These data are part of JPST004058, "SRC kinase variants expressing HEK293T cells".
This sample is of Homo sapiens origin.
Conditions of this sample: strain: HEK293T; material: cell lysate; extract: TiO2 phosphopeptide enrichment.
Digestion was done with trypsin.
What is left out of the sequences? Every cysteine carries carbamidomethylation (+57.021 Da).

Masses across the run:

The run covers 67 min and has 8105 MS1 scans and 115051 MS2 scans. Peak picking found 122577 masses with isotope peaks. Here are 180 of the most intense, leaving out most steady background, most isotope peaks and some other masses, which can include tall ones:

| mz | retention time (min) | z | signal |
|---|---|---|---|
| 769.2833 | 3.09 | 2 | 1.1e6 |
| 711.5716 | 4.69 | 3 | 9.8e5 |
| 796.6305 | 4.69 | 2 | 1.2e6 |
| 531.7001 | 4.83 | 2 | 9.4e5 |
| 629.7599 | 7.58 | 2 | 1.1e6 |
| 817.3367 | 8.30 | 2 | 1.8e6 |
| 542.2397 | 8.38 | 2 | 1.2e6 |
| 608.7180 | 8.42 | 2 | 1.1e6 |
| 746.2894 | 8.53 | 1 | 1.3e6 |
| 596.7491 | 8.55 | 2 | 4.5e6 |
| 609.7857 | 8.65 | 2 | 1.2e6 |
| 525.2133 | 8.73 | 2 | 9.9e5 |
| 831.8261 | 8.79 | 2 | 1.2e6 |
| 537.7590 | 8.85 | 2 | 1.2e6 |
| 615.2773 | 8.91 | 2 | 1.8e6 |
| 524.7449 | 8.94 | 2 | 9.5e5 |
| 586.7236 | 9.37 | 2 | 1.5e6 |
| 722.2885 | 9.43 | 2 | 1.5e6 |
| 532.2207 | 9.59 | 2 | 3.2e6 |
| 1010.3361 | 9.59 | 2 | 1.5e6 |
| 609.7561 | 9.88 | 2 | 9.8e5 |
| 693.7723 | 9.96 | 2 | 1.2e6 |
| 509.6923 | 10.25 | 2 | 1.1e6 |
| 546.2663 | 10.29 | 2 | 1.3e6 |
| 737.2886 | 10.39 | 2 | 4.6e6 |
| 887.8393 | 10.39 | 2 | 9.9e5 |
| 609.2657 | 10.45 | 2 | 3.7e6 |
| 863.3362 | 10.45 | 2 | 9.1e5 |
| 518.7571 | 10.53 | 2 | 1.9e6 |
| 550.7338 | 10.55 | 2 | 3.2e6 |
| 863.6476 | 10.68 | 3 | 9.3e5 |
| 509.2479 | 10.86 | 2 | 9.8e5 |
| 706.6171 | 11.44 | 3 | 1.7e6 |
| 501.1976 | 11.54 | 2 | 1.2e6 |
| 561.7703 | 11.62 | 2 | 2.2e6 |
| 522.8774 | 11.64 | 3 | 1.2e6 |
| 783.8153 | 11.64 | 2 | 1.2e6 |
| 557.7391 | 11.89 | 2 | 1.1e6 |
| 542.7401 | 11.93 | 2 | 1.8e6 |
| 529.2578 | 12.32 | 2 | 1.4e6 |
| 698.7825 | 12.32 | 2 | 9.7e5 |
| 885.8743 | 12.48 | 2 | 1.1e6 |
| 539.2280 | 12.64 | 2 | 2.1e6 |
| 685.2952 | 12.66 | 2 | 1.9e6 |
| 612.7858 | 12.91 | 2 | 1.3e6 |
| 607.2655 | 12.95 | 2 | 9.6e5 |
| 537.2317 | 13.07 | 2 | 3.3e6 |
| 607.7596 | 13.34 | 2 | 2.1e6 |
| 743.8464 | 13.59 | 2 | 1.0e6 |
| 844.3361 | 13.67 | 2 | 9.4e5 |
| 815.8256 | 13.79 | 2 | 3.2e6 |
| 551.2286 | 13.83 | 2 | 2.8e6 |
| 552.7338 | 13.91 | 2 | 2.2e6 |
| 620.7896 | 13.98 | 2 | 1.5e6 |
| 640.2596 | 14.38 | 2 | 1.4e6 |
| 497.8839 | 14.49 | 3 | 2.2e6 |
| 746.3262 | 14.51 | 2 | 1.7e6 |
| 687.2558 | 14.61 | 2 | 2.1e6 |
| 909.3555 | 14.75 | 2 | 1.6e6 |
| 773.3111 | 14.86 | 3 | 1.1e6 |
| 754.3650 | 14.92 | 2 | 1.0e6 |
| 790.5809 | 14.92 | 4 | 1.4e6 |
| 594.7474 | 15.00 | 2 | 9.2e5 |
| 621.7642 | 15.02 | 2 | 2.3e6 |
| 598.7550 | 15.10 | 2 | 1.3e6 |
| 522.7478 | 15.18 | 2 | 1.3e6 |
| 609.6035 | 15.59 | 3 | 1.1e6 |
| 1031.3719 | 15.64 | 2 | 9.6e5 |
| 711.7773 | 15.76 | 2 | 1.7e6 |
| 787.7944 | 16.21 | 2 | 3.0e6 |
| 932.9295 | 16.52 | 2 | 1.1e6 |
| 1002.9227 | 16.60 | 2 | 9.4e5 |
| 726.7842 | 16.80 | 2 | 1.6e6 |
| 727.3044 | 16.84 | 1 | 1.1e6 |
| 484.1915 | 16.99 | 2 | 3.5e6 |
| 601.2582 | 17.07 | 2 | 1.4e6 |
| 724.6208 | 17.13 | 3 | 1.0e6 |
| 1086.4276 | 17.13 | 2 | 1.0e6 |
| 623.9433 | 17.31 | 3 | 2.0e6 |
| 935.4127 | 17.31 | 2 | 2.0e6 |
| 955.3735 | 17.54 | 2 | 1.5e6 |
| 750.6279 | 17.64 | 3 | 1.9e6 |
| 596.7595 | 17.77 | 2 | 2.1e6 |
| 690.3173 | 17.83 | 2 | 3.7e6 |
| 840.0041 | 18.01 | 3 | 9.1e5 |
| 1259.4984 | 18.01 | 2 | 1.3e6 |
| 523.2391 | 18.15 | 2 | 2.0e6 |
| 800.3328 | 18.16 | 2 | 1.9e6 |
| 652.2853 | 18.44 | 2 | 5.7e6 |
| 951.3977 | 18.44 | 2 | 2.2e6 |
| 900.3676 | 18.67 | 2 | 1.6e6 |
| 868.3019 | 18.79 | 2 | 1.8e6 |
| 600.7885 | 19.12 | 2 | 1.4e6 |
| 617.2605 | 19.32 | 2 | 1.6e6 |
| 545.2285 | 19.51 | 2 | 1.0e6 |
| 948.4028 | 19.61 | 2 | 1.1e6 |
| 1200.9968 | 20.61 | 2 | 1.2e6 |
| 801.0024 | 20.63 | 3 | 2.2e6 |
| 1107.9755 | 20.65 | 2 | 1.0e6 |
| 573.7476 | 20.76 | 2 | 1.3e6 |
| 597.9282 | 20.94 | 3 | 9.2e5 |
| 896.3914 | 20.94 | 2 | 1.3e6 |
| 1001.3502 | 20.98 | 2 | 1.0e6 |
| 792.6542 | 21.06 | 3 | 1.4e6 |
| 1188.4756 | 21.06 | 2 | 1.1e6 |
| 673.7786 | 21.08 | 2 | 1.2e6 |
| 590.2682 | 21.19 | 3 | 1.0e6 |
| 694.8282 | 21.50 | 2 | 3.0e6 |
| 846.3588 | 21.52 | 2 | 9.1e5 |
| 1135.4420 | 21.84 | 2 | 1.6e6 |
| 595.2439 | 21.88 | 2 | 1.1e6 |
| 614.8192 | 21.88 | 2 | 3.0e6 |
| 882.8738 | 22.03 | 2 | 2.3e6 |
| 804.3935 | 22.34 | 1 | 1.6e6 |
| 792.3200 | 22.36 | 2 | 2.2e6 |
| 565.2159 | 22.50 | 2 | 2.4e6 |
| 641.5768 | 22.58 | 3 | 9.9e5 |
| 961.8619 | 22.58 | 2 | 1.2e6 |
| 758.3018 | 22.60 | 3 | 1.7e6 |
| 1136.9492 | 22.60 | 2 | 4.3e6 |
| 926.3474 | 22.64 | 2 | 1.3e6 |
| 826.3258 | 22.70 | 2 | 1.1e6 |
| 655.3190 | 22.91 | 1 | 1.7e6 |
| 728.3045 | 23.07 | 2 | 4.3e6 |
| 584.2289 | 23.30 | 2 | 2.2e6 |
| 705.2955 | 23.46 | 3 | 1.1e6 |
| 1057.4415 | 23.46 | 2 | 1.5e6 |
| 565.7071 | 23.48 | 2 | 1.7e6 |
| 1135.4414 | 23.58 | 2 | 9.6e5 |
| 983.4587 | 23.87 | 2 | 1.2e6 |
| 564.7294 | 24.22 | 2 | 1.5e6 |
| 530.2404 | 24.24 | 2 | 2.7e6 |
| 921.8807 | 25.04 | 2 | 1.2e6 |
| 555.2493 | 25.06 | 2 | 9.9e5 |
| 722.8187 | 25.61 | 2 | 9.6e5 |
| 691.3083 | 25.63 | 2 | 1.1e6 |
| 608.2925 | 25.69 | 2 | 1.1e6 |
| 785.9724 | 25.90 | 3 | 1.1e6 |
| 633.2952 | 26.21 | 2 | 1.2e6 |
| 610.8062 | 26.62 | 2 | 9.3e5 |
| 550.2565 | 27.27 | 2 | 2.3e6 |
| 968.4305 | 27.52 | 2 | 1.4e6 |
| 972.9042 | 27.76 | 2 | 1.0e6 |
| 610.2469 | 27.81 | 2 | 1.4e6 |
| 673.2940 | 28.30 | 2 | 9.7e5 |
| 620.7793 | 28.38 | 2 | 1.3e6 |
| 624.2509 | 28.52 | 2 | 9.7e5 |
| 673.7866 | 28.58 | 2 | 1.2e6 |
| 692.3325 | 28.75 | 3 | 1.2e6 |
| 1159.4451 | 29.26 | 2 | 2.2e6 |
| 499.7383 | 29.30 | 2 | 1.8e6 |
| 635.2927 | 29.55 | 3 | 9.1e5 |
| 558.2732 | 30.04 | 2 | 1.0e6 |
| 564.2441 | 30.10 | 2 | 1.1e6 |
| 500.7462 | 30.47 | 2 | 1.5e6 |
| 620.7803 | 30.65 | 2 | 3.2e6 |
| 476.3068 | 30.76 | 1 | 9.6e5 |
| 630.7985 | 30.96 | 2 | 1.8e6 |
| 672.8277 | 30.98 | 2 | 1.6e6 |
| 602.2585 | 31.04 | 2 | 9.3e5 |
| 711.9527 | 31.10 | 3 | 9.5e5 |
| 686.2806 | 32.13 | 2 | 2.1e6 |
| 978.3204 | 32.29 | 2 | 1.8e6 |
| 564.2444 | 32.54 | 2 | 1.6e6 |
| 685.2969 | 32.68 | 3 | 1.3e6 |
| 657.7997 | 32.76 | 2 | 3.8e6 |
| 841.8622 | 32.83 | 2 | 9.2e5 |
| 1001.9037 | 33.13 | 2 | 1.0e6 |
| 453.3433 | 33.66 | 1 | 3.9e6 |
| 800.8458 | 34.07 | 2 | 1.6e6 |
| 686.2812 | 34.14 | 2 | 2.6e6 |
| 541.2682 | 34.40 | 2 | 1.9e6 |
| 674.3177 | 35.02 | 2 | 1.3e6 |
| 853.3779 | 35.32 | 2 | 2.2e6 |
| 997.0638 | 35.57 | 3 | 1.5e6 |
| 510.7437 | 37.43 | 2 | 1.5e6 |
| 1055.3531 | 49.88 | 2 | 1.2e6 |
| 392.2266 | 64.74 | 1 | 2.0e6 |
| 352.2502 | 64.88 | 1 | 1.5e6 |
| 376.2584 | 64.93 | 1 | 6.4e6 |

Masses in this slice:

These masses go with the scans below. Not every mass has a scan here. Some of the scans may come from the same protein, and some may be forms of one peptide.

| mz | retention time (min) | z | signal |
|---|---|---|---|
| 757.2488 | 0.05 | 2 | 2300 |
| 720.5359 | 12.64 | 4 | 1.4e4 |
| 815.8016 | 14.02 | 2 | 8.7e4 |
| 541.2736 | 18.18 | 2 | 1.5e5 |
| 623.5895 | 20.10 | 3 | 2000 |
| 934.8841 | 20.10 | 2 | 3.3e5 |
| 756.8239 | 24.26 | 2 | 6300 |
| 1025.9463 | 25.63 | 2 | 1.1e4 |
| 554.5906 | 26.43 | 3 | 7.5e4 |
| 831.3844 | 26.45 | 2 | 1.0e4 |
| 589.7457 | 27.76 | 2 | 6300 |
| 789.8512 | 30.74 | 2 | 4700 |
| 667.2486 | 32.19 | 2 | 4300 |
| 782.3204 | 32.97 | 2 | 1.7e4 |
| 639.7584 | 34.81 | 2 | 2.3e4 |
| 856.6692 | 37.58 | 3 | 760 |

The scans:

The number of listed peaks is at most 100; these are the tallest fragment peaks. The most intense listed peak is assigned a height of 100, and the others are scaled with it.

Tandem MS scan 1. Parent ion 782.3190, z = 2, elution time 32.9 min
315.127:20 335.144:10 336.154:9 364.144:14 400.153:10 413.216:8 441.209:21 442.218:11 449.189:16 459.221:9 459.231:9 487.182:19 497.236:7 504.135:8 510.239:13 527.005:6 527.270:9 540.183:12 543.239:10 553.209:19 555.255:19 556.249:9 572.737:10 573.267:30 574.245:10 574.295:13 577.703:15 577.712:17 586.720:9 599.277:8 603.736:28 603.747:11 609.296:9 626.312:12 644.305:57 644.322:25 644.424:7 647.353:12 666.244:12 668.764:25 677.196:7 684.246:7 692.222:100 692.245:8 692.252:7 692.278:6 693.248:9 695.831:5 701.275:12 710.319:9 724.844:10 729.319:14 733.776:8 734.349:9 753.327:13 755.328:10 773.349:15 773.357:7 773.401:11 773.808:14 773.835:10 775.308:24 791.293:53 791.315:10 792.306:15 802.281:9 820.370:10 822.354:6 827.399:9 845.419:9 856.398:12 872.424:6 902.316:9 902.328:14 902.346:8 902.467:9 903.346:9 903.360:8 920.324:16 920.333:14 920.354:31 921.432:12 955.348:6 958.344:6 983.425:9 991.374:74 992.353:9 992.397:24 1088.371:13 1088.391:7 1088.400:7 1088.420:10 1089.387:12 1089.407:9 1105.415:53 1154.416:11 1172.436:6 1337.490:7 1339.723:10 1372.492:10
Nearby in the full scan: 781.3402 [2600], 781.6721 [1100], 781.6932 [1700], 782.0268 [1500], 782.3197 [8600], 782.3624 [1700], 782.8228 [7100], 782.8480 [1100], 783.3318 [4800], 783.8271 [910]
Fragment matches: {"335.14": "y2", "441.21": "b4-H2O", "449.19": "y3", "459.22": "b4", "487.18": "y7-H2O++", "553.21": "y8++", "555.26": "b5-H2O", "556.25": "b5-NH3", "573.27": "b5", "603.74": "y9++", "644.31": "b6", "668.76": "y10-NH3++", "692.22": "y4", "755.33": "b7-H2O", "773.35": "b7", "773.81": "p-NH3++", "791.29": "y5", "872.42": "b8", "902.33": "y6-H2O", "920.33": "y6", "991.37": "y7", "1088.39": "y8-NH3", "1105.42": "y8", "1372.49": "b11-NH3"}
Best candidate: (pyro)-QVFTNAEVY(ph)NCR
Reliability: 99%
From: Tyrosine-protein kinase BAZ1B (BAZ1B, Q9UIG0)

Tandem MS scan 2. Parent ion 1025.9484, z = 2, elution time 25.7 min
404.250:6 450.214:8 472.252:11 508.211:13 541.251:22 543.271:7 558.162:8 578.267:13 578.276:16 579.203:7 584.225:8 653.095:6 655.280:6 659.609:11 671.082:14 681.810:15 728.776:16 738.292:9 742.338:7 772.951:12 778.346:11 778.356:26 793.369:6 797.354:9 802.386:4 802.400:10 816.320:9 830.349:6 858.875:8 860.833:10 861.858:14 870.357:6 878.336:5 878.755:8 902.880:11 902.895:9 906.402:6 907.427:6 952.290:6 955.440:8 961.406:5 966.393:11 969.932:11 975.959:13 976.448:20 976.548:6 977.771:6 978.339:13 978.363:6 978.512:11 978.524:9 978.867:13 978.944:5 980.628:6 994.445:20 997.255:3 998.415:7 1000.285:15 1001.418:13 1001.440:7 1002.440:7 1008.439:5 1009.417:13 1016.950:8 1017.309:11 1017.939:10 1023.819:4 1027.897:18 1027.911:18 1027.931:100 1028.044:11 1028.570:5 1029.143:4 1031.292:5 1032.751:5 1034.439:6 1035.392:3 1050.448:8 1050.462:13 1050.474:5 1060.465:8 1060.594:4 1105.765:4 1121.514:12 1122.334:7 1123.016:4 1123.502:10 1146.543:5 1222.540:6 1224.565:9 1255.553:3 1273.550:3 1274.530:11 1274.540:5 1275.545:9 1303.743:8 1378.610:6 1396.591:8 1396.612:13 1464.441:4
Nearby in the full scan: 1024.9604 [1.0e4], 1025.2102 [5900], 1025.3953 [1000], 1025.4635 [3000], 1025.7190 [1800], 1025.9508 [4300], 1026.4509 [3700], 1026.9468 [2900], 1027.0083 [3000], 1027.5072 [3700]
Fragment matches: {"450.21": "y4", "541.25": "b4", "578.27": "y5", "655.28": "b5", "778.36": "y7", "906.40": "y8", "1001.44": "b9", "1002.44": "b9 iso1", "1016.95": "p-H2O++", "1050.46": "y10", "1121.51": "y11", "1222.54": "y12", "1255.55": "b12-H2O", "1273.55": "b12", "1378.61": "y14-H2O", "1396.61": "y14"}
Best candidate: ALIY(ph)NSSTAGSQAEQSGMR
Reliability: 98%
From: Pleckstrin homology domain-containing family A member 7 (PLEKHA7, Q6IQ23)

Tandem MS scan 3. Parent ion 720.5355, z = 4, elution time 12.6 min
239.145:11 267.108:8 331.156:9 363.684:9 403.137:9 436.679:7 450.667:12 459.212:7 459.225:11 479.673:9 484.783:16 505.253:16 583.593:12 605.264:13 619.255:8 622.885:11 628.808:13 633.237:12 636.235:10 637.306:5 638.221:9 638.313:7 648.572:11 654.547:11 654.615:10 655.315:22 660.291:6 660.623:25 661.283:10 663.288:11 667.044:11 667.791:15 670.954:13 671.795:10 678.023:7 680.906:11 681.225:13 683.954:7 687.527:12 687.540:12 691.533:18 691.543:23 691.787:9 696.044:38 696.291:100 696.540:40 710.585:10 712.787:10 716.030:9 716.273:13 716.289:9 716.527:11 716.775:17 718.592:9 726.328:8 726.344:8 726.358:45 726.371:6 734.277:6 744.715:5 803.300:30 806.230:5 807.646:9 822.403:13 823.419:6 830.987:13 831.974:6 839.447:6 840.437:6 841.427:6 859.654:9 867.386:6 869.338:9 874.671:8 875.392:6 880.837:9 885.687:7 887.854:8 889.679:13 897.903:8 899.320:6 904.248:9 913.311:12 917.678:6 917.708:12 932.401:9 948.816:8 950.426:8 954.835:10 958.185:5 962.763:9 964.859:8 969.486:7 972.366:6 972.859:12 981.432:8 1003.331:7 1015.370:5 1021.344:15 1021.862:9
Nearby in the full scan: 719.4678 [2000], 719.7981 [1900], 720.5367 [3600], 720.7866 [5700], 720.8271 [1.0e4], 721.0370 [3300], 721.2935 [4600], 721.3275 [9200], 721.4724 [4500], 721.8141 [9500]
Fragment matches: {"331.16": "b3", "363.68": "y6++", "459.23": "b5", "619.26": "b6", "637.31": "y5-H2O", "638.22": "b17+++", "655.32": "y5", "660.29": "y17+++", "680.91": "b18+++", "696.04": "p-H3PO4++++", "696.29": "p-H3PO4++++ iso1", "696.54": "p-H3PO4++++ iso2", "716.03": "p-H2O++++", "716.27": "p-NH3++++", "716.53": "p-NH3++++ iso1", "716.78": "p-NH3++++ iso2", "718.59": "b19+++", "726.36": "y6", "734.28": "b7", "803.30": "b8-H3PO4", "807.65": "y20+++", "822.40": "y7-NH3", "839.45": "y7", "897.90": "y15++", "913.31": "b16++", "917.68": "y24+++", "932.40": "y16-H2O++", "981.43": "y17-NH3++"}
Best candidate: KSDGACDS(ph)PSS(ph)DKENSSQIAQDHQK
Reliability: 25%
Other contenders: KSDGACDS(ph)PSSDKENS(ph)SQIAQDHQK - 20%; KSDGACDS(ph)PS(ph)SDKENSSQIAQDHQK - 15%; KSDGACDS(ph)PSSDKENSS(ph)QIAQDHQK - 10%
The peaks do not settle the modification site.
From: Tyrosine-protein kinase BAZ1B (BAZ1B, Q9UIG0), if the peptide is right

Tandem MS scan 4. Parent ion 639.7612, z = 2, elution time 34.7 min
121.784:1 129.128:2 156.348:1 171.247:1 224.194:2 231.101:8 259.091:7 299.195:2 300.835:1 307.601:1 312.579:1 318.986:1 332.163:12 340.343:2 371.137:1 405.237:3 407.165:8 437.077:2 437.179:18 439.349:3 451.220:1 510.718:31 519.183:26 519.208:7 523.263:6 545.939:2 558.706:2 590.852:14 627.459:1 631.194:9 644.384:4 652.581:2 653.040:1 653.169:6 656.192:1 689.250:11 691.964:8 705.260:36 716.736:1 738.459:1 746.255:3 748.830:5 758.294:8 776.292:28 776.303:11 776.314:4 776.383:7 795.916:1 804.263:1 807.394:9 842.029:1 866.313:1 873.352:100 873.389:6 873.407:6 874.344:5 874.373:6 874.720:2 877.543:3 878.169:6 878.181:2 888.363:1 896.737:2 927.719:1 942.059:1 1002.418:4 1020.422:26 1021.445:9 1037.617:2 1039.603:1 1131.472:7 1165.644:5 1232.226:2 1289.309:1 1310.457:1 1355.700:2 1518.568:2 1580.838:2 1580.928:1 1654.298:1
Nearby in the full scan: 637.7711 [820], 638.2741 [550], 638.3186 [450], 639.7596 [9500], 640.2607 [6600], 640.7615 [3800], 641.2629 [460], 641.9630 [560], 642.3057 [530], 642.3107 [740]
Fragment matches: {"231.10": "a2", "259.09": "b2", "437.18": "y6++", "510.72": "y7++", "519.18": "y3", "705.26": "y4", "758.29": "y5-H2O", "776.30": "y5", "873.35": "y6", "1002.42": "y7-H2O", "1020.42": "y7"}
Best candidate: EEFPAWY(ph)EK
Reliability: 99%
From: Tyrosine-protein kinase BAZ1B (BAZ1B, Q9UIG0)

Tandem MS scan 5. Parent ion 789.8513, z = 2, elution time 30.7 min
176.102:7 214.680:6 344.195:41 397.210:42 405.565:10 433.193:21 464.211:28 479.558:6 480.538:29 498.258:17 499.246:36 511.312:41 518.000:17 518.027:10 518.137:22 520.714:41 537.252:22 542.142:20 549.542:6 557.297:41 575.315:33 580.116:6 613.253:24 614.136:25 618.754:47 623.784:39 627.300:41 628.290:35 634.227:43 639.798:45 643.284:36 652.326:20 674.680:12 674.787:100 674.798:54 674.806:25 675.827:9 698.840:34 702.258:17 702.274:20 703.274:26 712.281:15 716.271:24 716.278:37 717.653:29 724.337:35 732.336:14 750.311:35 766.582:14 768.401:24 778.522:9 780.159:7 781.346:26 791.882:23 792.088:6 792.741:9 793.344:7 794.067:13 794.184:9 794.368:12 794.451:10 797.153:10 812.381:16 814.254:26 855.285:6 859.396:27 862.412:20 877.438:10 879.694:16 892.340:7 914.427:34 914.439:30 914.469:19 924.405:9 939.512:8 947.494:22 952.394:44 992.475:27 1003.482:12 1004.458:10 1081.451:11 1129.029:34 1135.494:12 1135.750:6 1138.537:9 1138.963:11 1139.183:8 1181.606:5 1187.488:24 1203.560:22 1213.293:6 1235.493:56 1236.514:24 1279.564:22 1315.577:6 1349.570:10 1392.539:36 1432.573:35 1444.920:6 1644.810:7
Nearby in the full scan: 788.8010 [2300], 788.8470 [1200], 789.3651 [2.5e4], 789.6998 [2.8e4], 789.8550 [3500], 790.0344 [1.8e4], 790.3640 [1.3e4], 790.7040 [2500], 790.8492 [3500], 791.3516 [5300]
Fragment matches: {"344.20": "b3", "498.26": "y4", "627.30": "y5", "674.80": "y10++", "702.26": "b5", "724.34": "y11++", "781.35": "p-NH3++", "877.44": "y7", "924.41": "a7", "952.39": "b7", "992.48": "y8", "1081.45": "b8", "1235.49": "y9", "1432.57": "b11"}
Best candidate: MVIY(ph)DLHESTYK
Reliability: 99%
From: Very large A-kinase anchor protein (CRYBG3, Q68DQ2)

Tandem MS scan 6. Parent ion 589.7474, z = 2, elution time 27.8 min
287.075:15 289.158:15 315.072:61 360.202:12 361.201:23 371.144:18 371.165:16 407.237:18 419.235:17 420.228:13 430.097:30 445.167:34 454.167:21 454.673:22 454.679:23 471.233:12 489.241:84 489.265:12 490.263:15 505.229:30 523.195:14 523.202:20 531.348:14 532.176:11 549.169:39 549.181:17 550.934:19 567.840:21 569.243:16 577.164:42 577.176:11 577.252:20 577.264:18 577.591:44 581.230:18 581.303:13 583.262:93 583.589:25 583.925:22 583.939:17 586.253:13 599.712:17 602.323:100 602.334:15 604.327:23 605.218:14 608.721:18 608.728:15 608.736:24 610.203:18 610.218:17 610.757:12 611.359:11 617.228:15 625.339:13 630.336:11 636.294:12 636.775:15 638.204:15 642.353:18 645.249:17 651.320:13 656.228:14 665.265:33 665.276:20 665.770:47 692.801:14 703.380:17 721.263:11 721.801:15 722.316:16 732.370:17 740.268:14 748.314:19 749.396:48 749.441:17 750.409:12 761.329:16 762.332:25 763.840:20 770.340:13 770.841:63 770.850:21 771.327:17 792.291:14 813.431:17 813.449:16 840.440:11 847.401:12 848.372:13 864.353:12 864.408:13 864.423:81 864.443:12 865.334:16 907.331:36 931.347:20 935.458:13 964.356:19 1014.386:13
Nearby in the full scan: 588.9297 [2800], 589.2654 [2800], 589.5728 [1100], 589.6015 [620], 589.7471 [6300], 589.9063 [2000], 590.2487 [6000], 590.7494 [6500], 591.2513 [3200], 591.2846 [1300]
Fragment matches: {"287.08": "a2", "289.16": "y2", "315.07": "b2", "360.20": "y3", "430.10": "b3", "471.23": "y4-H2O", "489.24": "y4", "505.23": "int(DFIE)", "549.17": "a4", "577.16": "b4", "581.23": "p-NH3++", "602.32": "y5", "732.37": "y6-NH3", "749.40": "y6", "847.40": "y7-NH3", "864.42": "y7", "935.46": "y8"}
Best candidate: Y(ph)ADFIEANR
Reliability: 99%
From: Rho GTPase-activating protein 21 (ARHGAP21, Q5T5U3)

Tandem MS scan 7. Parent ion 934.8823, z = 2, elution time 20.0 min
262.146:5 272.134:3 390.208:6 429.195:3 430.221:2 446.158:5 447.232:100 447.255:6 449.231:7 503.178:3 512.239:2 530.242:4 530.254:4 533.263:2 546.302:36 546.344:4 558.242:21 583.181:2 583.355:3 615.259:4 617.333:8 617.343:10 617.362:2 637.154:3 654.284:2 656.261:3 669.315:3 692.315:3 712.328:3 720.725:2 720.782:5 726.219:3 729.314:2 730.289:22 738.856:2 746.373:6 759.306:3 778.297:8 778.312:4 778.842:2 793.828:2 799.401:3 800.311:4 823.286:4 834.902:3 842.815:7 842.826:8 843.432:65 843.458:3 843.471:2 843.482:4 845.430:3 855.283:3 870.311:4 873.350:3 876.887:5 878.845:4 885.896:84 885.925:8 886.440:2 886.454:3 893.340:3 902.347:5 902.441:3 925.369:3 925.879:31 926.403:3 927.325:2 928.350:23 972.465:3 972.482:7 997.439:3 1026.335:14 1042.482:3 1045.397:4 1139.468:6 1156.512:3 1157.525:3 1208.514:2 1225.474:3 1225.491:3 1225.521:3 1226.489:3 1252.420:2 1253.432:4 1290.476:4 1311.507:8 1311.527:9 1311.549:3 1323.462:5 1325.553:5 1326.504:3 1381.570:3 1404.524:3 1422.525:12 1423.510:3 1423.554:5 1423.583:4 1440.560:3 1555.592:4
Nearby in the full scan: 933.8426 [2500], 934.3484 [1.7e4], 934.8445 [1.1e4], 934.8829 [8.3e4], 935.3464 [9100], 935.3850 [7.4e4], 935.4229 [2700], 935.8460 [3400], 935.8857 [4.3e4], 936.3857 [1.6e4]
Fragment matches: {"262.15": "y2", "390.21": "y3", "429.20": "b4", "447.23": "y4", "530.24": "a5", "546.30": "y5", "558.24": "b5", "615.26": "b6", "617.33": "y6", "656.26": "y12++", "720.78": "y13++", "729.31": "y14-H3PO4++", "730.29": "b7", "746.37": "y7", "778.30": "y14++", "793.83": "y15-H3PO4++", "842.82": "y15++", "843.43": "y8", "885.90": "p-H3PO4++", "925.88": "p-H2O++", "928.35": "b9-H3PO4", "972.48": "y9", "1026.34": "b9", "1139.47": "y10", "1156.51": "y11-H3PO4", "1157.53": "y11-H3PO4 iso1", "1225.49": "b12-H3PO4", "1226.49": "b12-H3PO4 iso1", "1252.42": "b11", "1253.43": "b11 iso1", "1311.53": "y12", "1323.46": "b12", "1381.57": "b14-H3PO4", "1404.52": "b13-H2O", "1422.53": "b13", "1423.55": "y13-NH3", "1440.56": "y13", "1555.59": "y14"}
Best candidate: LAEDEGDS(ph)EPEAVGQSR
Reliability: 99%
From: Tyrosine-protein kinase BAZ1B (BAZ1B, Q9UIG0)

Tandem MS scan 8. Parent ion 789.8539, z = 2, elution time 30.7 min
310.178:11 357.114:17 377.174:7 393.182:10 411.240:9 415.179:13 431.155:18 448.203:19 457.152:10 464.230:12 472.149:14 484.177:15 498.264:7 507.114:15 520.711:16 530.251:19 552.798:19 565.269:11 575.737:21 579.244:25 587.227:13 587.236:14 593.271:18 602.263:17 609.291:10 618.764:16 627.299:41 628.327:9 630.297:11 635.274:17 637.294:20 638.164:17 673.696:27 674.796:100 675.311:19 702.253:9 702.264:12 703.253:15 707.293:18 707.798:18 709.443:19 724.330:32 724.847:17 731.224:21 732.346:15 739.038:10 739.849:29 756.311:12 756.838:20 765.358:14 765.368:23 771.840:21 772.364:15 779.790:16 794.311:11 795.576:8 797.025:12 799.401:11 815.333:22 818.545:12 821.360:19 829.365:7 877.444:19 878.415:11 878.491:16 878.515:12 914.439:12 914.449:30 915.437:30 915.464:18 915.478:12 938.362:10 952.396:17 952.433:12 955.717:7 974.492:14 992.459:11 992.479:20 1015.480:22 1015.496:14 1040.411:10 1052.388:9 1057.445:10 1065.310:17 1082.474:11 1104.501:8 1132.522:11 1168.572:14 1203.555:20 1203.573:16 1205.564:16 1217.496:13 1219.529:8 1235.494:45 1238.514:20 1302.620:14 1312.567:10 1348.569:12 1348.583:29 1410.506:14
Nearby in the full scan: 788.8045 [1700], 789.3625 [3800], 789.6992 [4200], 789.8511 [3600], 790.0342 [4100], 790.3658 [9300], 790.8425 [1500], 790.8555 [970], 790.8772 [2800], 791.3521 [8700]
The same precursor as scan 5 and at about the same time. Shared peaks include scan 5's b7, y4, y5, y7, y8, y9, y10++ and y11++.
Fragment matches: {"310.18": "y2", "472.15": "int(IY(ph)D)", "498.26": "y4", "575.74": "b9-H2O++", "587.23": "b4", "609.29": "y5-H2O", "627.30": "y5", "635.27": "b10++", "674.80": "y10++", "702.25": "b5", "707.80": "b11-H2O++", "724.33": "y11++", "815.33": "b6", "877.44": "y7", "952.40": "b7", "992.46": "y8", "1217.50": "y9-H2O", "1235.49": "y9", "1348.58": "y10"}
Best candidate: MVIY(ph)DLHESTYK
Reliability: 99%
From: Very large A-kinase anchor protein (CRYBG3, Q68DQ2)

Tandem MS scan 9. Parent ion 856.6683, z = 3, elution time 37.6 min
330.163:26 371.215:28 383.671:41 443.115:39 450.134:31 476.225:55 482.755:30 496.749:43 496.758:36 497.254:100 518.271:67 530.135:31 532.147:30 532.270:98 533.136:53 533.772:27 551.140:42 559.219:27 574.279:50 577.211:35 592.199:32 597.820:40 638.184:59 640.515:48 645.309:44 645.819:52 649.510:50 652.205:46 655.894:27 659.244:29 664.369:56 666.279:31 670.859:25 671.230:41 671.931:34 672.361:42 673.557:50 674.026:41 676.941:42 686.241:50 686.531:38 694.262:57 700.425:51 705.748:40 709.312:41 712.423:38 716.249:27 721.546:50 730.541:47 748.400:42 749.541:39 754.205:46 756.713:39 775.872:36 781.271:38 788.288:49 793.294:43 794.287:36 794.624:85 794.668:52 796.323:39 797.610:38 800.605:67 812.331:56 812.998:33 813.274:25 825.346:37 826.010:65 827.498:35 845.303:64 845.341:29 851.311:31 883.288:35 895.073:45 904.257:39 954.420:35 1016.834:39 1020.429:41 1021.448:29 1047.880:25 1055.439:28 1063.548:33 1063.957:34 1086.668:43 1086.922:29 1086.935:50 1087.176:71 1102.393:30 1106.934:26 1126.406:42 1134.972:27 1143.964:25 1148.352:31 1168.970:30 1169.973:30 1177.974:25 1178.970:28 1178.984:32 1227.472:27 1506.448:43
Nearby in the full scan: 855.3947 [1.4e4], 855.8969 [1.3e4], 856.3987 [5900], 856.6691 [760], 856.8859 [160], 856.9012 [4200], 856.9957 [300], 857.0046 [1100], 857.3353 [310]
Fragment matches: {"383.67": "b7++", "496.75": "b9++", "530.14": "y4", "532.27": "b10++", "645.31": "b12++", "904.26": "y7", "954.42": "b17++", "1063.55": "b10", "1134.97": "b20-NH3++", "1177.97": "b21-H3PO4++"}
Best candidate: AAPQCHTLLAPEMEDNEMSCS(ph)P
Reliability: 30%
Other contenders: AAPQCHTLLAPEMEDNEMS(ph)CSP - 10%
The peaks do not settle the modification site.
From: tRNA (cytidine(32)/guanosine(34)-2'-O)-methyltransferase (FTSJ1, Q9UET6), if the peptide is right

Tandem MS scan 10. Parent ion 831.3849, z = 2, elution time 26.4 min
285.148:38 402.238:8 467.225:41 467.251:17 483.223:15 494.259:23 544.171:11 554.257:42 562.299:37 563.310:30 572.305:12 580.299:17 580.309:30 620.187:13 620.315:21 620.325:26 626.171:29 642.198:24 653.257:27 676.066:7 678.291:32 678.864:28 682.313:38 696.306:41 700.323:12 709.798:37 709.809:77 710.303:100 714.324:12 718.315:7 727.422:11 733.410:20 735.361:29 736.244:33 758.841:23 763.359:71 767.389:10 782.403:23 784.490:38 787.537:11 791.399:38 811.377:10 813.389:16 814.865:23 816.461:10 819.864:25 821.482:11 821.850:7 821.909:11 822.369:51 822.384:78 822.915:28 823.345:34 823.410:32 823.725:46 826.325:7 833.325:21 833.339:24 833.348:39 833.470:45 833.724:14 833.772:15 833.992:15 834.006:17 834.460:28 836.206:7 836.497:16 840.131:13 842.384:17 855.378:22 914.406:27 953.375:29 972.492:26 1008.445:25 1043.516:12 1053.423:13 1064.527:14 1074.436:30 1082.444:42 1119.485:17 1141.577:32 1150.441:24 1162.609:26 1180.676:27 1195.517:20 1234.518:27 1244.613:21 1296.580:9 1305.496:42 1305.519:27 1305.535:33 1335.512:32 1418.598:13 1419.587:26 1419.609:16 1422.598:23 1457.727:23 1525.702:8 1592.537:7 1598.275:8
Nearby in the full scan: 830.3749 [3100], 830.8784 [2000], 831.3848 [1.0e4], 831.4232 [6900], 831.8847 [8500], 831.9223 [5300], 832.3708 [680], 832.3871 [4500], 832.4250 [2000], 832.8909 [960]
Fragment matches: {"467.23": "b4", "562.30": "b5-H2O", "580.31": "b5", "653.26": "b10++", "709.80": "b11++", "782.40": "p-H3PO4++", "822.38": "p-H2O++", "1082.44": "y8", "1195.52": "y9", "1296.58": "y10", "1305.52": "b10", "1418.60": "b11", "1419.61": "b11 iso1"}
Best candidate: HLDTLTEHY(ph)DIPK
Reliability: 90%
From: Protein FAM32A (FAM32A, Q9Y421)

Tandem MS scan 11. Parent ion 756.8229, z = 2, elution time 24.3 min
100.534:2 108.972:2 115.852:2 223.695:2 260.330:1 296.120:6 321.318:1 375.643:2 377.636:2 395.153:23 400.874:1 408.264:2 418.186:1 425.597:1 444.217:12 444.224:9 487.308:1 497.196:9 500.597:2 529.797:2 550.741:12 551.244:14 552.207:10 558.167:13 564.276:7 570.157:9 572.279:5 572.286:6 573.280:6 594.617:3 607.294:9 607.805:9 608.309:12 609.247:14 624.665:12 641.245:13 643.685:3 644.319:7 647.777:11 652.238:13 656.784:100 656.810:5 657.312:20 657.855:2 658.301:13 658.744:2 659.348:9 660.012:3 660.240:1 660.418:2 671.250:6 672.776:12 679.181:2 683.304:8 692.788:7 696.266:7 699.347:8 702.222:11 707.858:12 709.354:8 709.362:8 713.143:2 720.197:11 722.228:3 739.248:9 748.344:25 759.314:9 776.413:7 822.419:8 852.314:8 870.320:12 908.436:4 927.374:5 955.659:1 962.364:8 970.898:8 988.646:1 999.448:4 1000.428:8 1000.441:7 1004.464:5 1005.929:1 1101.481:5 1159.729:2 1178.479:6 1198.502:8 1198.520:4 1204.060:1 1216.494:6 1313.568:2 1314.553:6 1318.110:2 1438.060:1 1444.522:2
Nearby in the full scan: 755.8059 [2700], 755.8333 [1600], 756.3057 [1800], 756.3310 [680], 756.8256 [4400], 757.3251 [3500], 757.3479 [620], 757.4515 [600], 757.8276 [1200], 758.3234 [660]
Fragment matches: {"395.15": "b4-H2O", "444.22": "y4", "550.74": "y9++", "551.24": "y9++ iso1", "572.28": "y5", "647.78": "y11-H2O++", "656.78": "y11++", "683.30": "y12-H2O++", "739.25": "b6-H2O", "852.31": "b7-H2O", "870.32": "b7", "999.45": "y8"}
Best candidate: EAPDTY(ph)LAQGPDR
Reliability: 98%
From: NF-kappa-B inhibitor beta (NFKBIB, Q15653)

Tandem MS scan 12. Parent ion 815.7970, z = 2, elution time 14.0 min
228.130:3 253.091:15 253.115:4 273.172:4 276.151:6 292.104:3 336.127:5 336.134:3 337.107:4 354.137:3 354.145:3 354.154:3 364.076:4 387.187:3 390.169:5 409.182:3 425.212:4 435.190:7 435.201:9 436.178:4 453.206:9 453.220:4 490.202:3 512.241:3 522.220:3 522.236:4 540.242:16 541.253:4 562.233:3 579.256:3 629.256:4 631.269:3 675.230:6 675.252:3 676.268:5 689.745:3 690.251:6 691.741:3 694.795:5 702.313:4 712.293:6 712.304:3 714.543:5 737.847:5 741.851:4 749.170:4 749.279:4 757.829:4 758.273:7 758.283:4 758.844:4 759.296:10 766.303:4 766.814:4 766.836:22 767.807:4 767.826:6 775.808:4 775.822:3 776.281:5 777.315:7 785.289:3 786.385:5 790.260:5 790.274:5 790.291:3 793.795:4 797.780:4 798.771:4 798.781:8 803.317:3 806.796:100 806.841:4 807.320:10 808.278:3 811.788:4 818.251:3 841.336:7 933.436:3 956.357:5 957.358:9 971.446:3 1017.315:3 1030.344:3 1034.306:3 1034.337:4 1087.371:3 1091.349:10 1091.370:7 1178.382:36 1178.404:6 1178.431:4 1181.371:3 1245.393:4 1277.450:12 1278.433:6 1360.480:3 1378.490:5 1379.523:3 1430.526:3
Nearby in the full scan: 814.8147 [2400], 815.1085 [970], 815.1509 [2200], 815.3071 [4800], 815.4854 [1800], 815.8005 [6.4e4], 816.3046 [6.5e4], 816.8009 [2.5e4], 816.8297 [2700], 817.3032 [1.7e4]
Fragment matches: {"253.09": "b2", "336.13": "b3-H2O", "354.14": "b3", "425.21": "a4", "435.20": "b4-H2O", "453.21": "b4", "522.24": "b5-H2O", "540.24": "b5", "579.26": "b6-H2O", "675.23": "y4", "689.75": "y11++", "712.29": "b7", "749.28": "y12-H2O++", "758.28": "y12++", "766.81": "p-H3PO4++", "790.26": "y5", "806.80": "p-H2O++", "841.34": "b8", "956.36": "b9", "1017.32": "y7-NH3", "1034.34": "y7", "1091.35": "y8", "1178.38": "y9", "1181.37": "b10-H2O", "1277.45": "y10", "1360.48": "y11-H2O", "1378.49": "y11"}
Best candidate: DHTVSGDEDY(ph)CPR
Reliability: 99%
From: Tyrosine-protein kinase BAZ1B (BAZ1B, Q9UIG0)

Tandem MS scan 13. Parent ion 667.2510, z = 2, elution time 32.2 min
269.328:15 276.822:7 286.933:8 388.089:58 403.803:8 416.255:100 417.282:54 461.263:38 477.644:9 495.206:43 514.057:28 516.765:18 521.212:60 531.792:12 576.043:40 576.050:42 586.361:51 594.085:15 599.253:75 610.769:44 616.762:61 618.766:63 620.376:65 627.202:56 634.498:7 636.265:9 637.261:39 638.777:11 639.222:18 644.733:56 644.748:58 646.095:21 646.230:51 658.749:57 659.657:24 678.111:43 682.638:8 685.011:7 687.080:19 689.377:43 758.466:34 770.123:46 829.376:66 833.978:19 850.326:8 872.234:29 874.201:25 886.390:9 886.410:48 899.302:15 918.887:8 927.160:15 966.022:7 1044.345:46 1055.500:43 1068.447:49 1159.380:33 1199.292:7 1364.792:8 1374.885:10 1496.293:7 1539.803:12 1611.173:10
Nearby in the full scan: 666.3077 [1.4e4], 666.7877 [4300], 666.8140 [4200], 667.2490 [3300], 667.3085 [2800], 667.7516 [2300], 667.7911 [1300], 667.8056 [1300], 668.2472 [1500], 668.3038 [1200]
Fragment matches: nothing assigned
Best candidate: unknown

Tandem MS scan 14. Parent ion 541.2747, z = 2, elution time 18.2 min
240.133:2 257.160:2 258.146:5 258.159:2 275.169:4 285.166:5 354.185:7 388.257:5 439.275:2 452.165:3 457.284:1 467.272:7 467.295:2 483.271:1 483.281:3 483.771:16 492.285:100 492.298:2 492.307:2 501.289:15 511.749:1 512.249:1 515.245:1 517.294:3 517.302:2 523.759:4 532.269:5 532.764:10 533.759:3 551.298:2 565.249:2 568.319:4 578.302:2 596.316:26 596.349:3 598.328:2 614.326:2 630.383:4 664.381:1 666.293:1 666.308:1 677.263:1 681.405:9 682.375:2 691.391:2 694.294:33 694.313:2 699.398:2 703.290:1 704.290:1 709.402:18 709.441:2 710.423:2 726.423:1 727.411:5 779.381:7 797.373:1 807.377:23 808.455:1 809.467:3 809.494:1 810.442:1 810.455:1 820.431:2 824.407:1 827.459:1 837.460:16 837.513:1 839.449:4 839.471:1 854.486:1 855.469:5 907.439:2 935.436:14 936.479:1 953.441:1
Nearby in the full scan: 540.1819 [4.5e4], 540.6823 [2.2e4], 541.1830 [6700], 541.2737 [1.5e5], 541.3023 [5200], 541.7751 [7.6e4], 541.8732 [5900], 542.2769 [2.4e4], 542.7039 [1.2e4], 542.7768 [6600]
Fragment matches: {"257.16": "y2-H2O", "258.15": "y2-NH3", "275.17": "y2", "285.17": "b2", "354.19": "b3-H3PO4", "388.26": "y3", "452.17": "b3", "467.27": "b4-H3PO4", "492.29": "p-H3PO4++", "517.29": "y4", "532.27": "p-H2O++", "532.76": "p-NH3++", "565.25": "b4", "596.32": "b5-H3PO4", "630.38": "y5", "666.29": "a5", "677.26": "b5-NH3", "694.29": "b5", "699.40": "y6-H3PO4", "709.40": "b6-H3PO4", "779.38": "y6-H2O", "797.37": "y6", "807.38": "b6", "827.46": "y7-H3PO4", "837.46": "b7-H3PO4", "907.44": "y7-H2O", "935.44": "b7"}
Best candidate: RQS(ph)LELQK
Reliability: 99%
From: Tyrosine-protein kinase BAZ1B (BAZ1B, Q9UIG0)

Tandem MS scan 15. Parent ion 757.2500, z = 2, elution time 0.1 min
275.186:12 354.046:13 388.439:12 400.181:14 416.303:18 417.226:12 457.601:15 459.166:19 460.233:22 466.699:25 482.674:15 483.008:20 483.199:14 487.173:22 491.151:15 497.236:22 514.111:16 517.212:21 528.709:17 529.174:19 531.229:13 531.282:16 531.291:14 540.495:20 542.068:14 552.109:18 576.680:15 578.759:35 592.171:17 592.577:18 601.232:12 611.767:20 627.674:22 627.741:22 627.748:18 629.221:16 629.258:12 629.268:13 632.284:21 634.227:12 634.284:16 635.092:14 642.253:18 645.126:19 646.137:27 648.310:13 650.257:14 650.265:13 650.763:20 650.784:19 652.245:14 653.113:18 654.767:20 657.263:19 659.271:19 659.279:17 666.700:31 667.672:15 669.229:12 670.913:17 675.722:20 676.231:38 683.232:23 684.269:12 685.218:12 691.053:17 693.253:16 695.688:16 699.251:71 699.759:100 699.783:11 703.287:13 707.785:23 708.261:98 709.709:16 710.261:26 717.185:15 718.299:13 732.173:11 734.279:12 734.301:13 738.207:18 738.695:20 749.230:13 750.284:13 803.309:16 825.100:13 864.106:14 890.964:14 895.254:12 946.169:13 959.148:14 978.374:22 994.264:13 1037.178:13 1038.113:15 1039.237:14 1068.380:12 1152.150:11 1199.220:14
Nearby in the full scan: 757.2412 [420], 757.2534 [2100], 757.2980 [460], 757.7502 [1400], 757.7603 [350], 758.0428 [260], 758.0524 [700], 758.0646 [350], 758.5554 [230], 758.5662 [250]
Fragment matches: {"491.15": "b9-NH3++", "592.17": "y10++", "601.23": "b6-H2O", "708.26": "p-H3PO4++", "734.28": "b7", "803.31": "b8-H3PO4", "895.25": "y7"}
Best candidate: KSDGACDS(ph)PS(ph)SDK
Reliability: 55%
Other contenders: KSDGACDS(ph)PSS(ph)DK - 30%; KSDGACDSPS(ph)S(ph)DK - 5%
The peaks do not settle the modification site.
From: Tyrosine-protein kinase BAZ1B (BAZ1B, Q9UIG0)

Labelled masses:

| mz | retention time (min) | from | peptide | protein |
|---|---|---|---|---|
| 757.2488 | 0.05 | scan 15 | KSDGACDS(ph)PS(ph)SDK (site uncertain) | BAZ1B |
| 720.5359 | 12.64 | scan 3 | KSDGACDS(ph)PSS(ph)DKENSSQIAQDHQK (only a guess) | BAZ1B, if the peptide is right |
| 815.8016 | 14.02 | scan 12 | DHTVSGDEDY(ph)CPR | BAZ1B |
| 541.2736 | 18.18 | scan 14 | RQS(ph)LELQK | BAZ1B |
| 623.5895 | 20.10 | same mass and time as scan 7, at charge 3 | LAEDEGDS(ph)EPEAVGQSR | BAZ1B |
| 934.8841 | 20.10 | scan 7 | LAEDEGDS(ph)EPEAVGQSR | BAZ1B |
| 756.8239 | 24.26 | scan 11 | EAPDTY(ph)LAQGPDR | NFKBIB |
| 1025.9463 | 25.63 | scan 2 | ALIY(ph)NSSTAGSQAEQSGMR | PLEKHA7 |
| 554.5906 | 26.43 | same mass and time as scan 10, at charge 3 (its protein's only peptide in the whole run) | HLDTLTEHY(ph)DIPK | FAM32A (rests on one peptide) |
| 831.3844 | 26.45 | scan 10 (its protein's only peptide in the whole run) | HLDTLTEHY(ph)DIPK | FAM32A (rests on one peptide) |
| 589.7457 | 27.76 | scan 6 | Y(ph)ADFIEANR | ARHGAP21 |
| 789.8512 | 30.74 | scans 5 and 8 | MVIY(ph)DLHESTYK | CRYBG3 |
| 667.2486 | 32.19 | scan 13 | not assigned | - |
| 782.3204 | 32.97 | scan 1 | (pyro)-QVFTNAEVY(ph)NCR | BAZ1B |
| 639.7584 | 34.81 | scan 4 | EEFPAWY(ph)EK | BAZ1B |
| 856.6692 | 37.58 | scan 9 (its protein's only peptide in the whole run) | AAPQCHTLLAPEMEDNEMSCS(ph)P (only a guess) | FTSJ1, if the peptide is right (rests on one peptide) |

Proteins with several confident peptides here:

- Scans 1, 4, 7, 12, 14 and 15: 6 peptides of Tyrosine-protein kinase BAZ1B (BAZ1B, Q9UIG0). These scans cover residues 78-86, 151-163, 943-955, 1340-1347, 1410-1421 and 1461-1477 of its 1483 residues. Scan 3 may belong here too.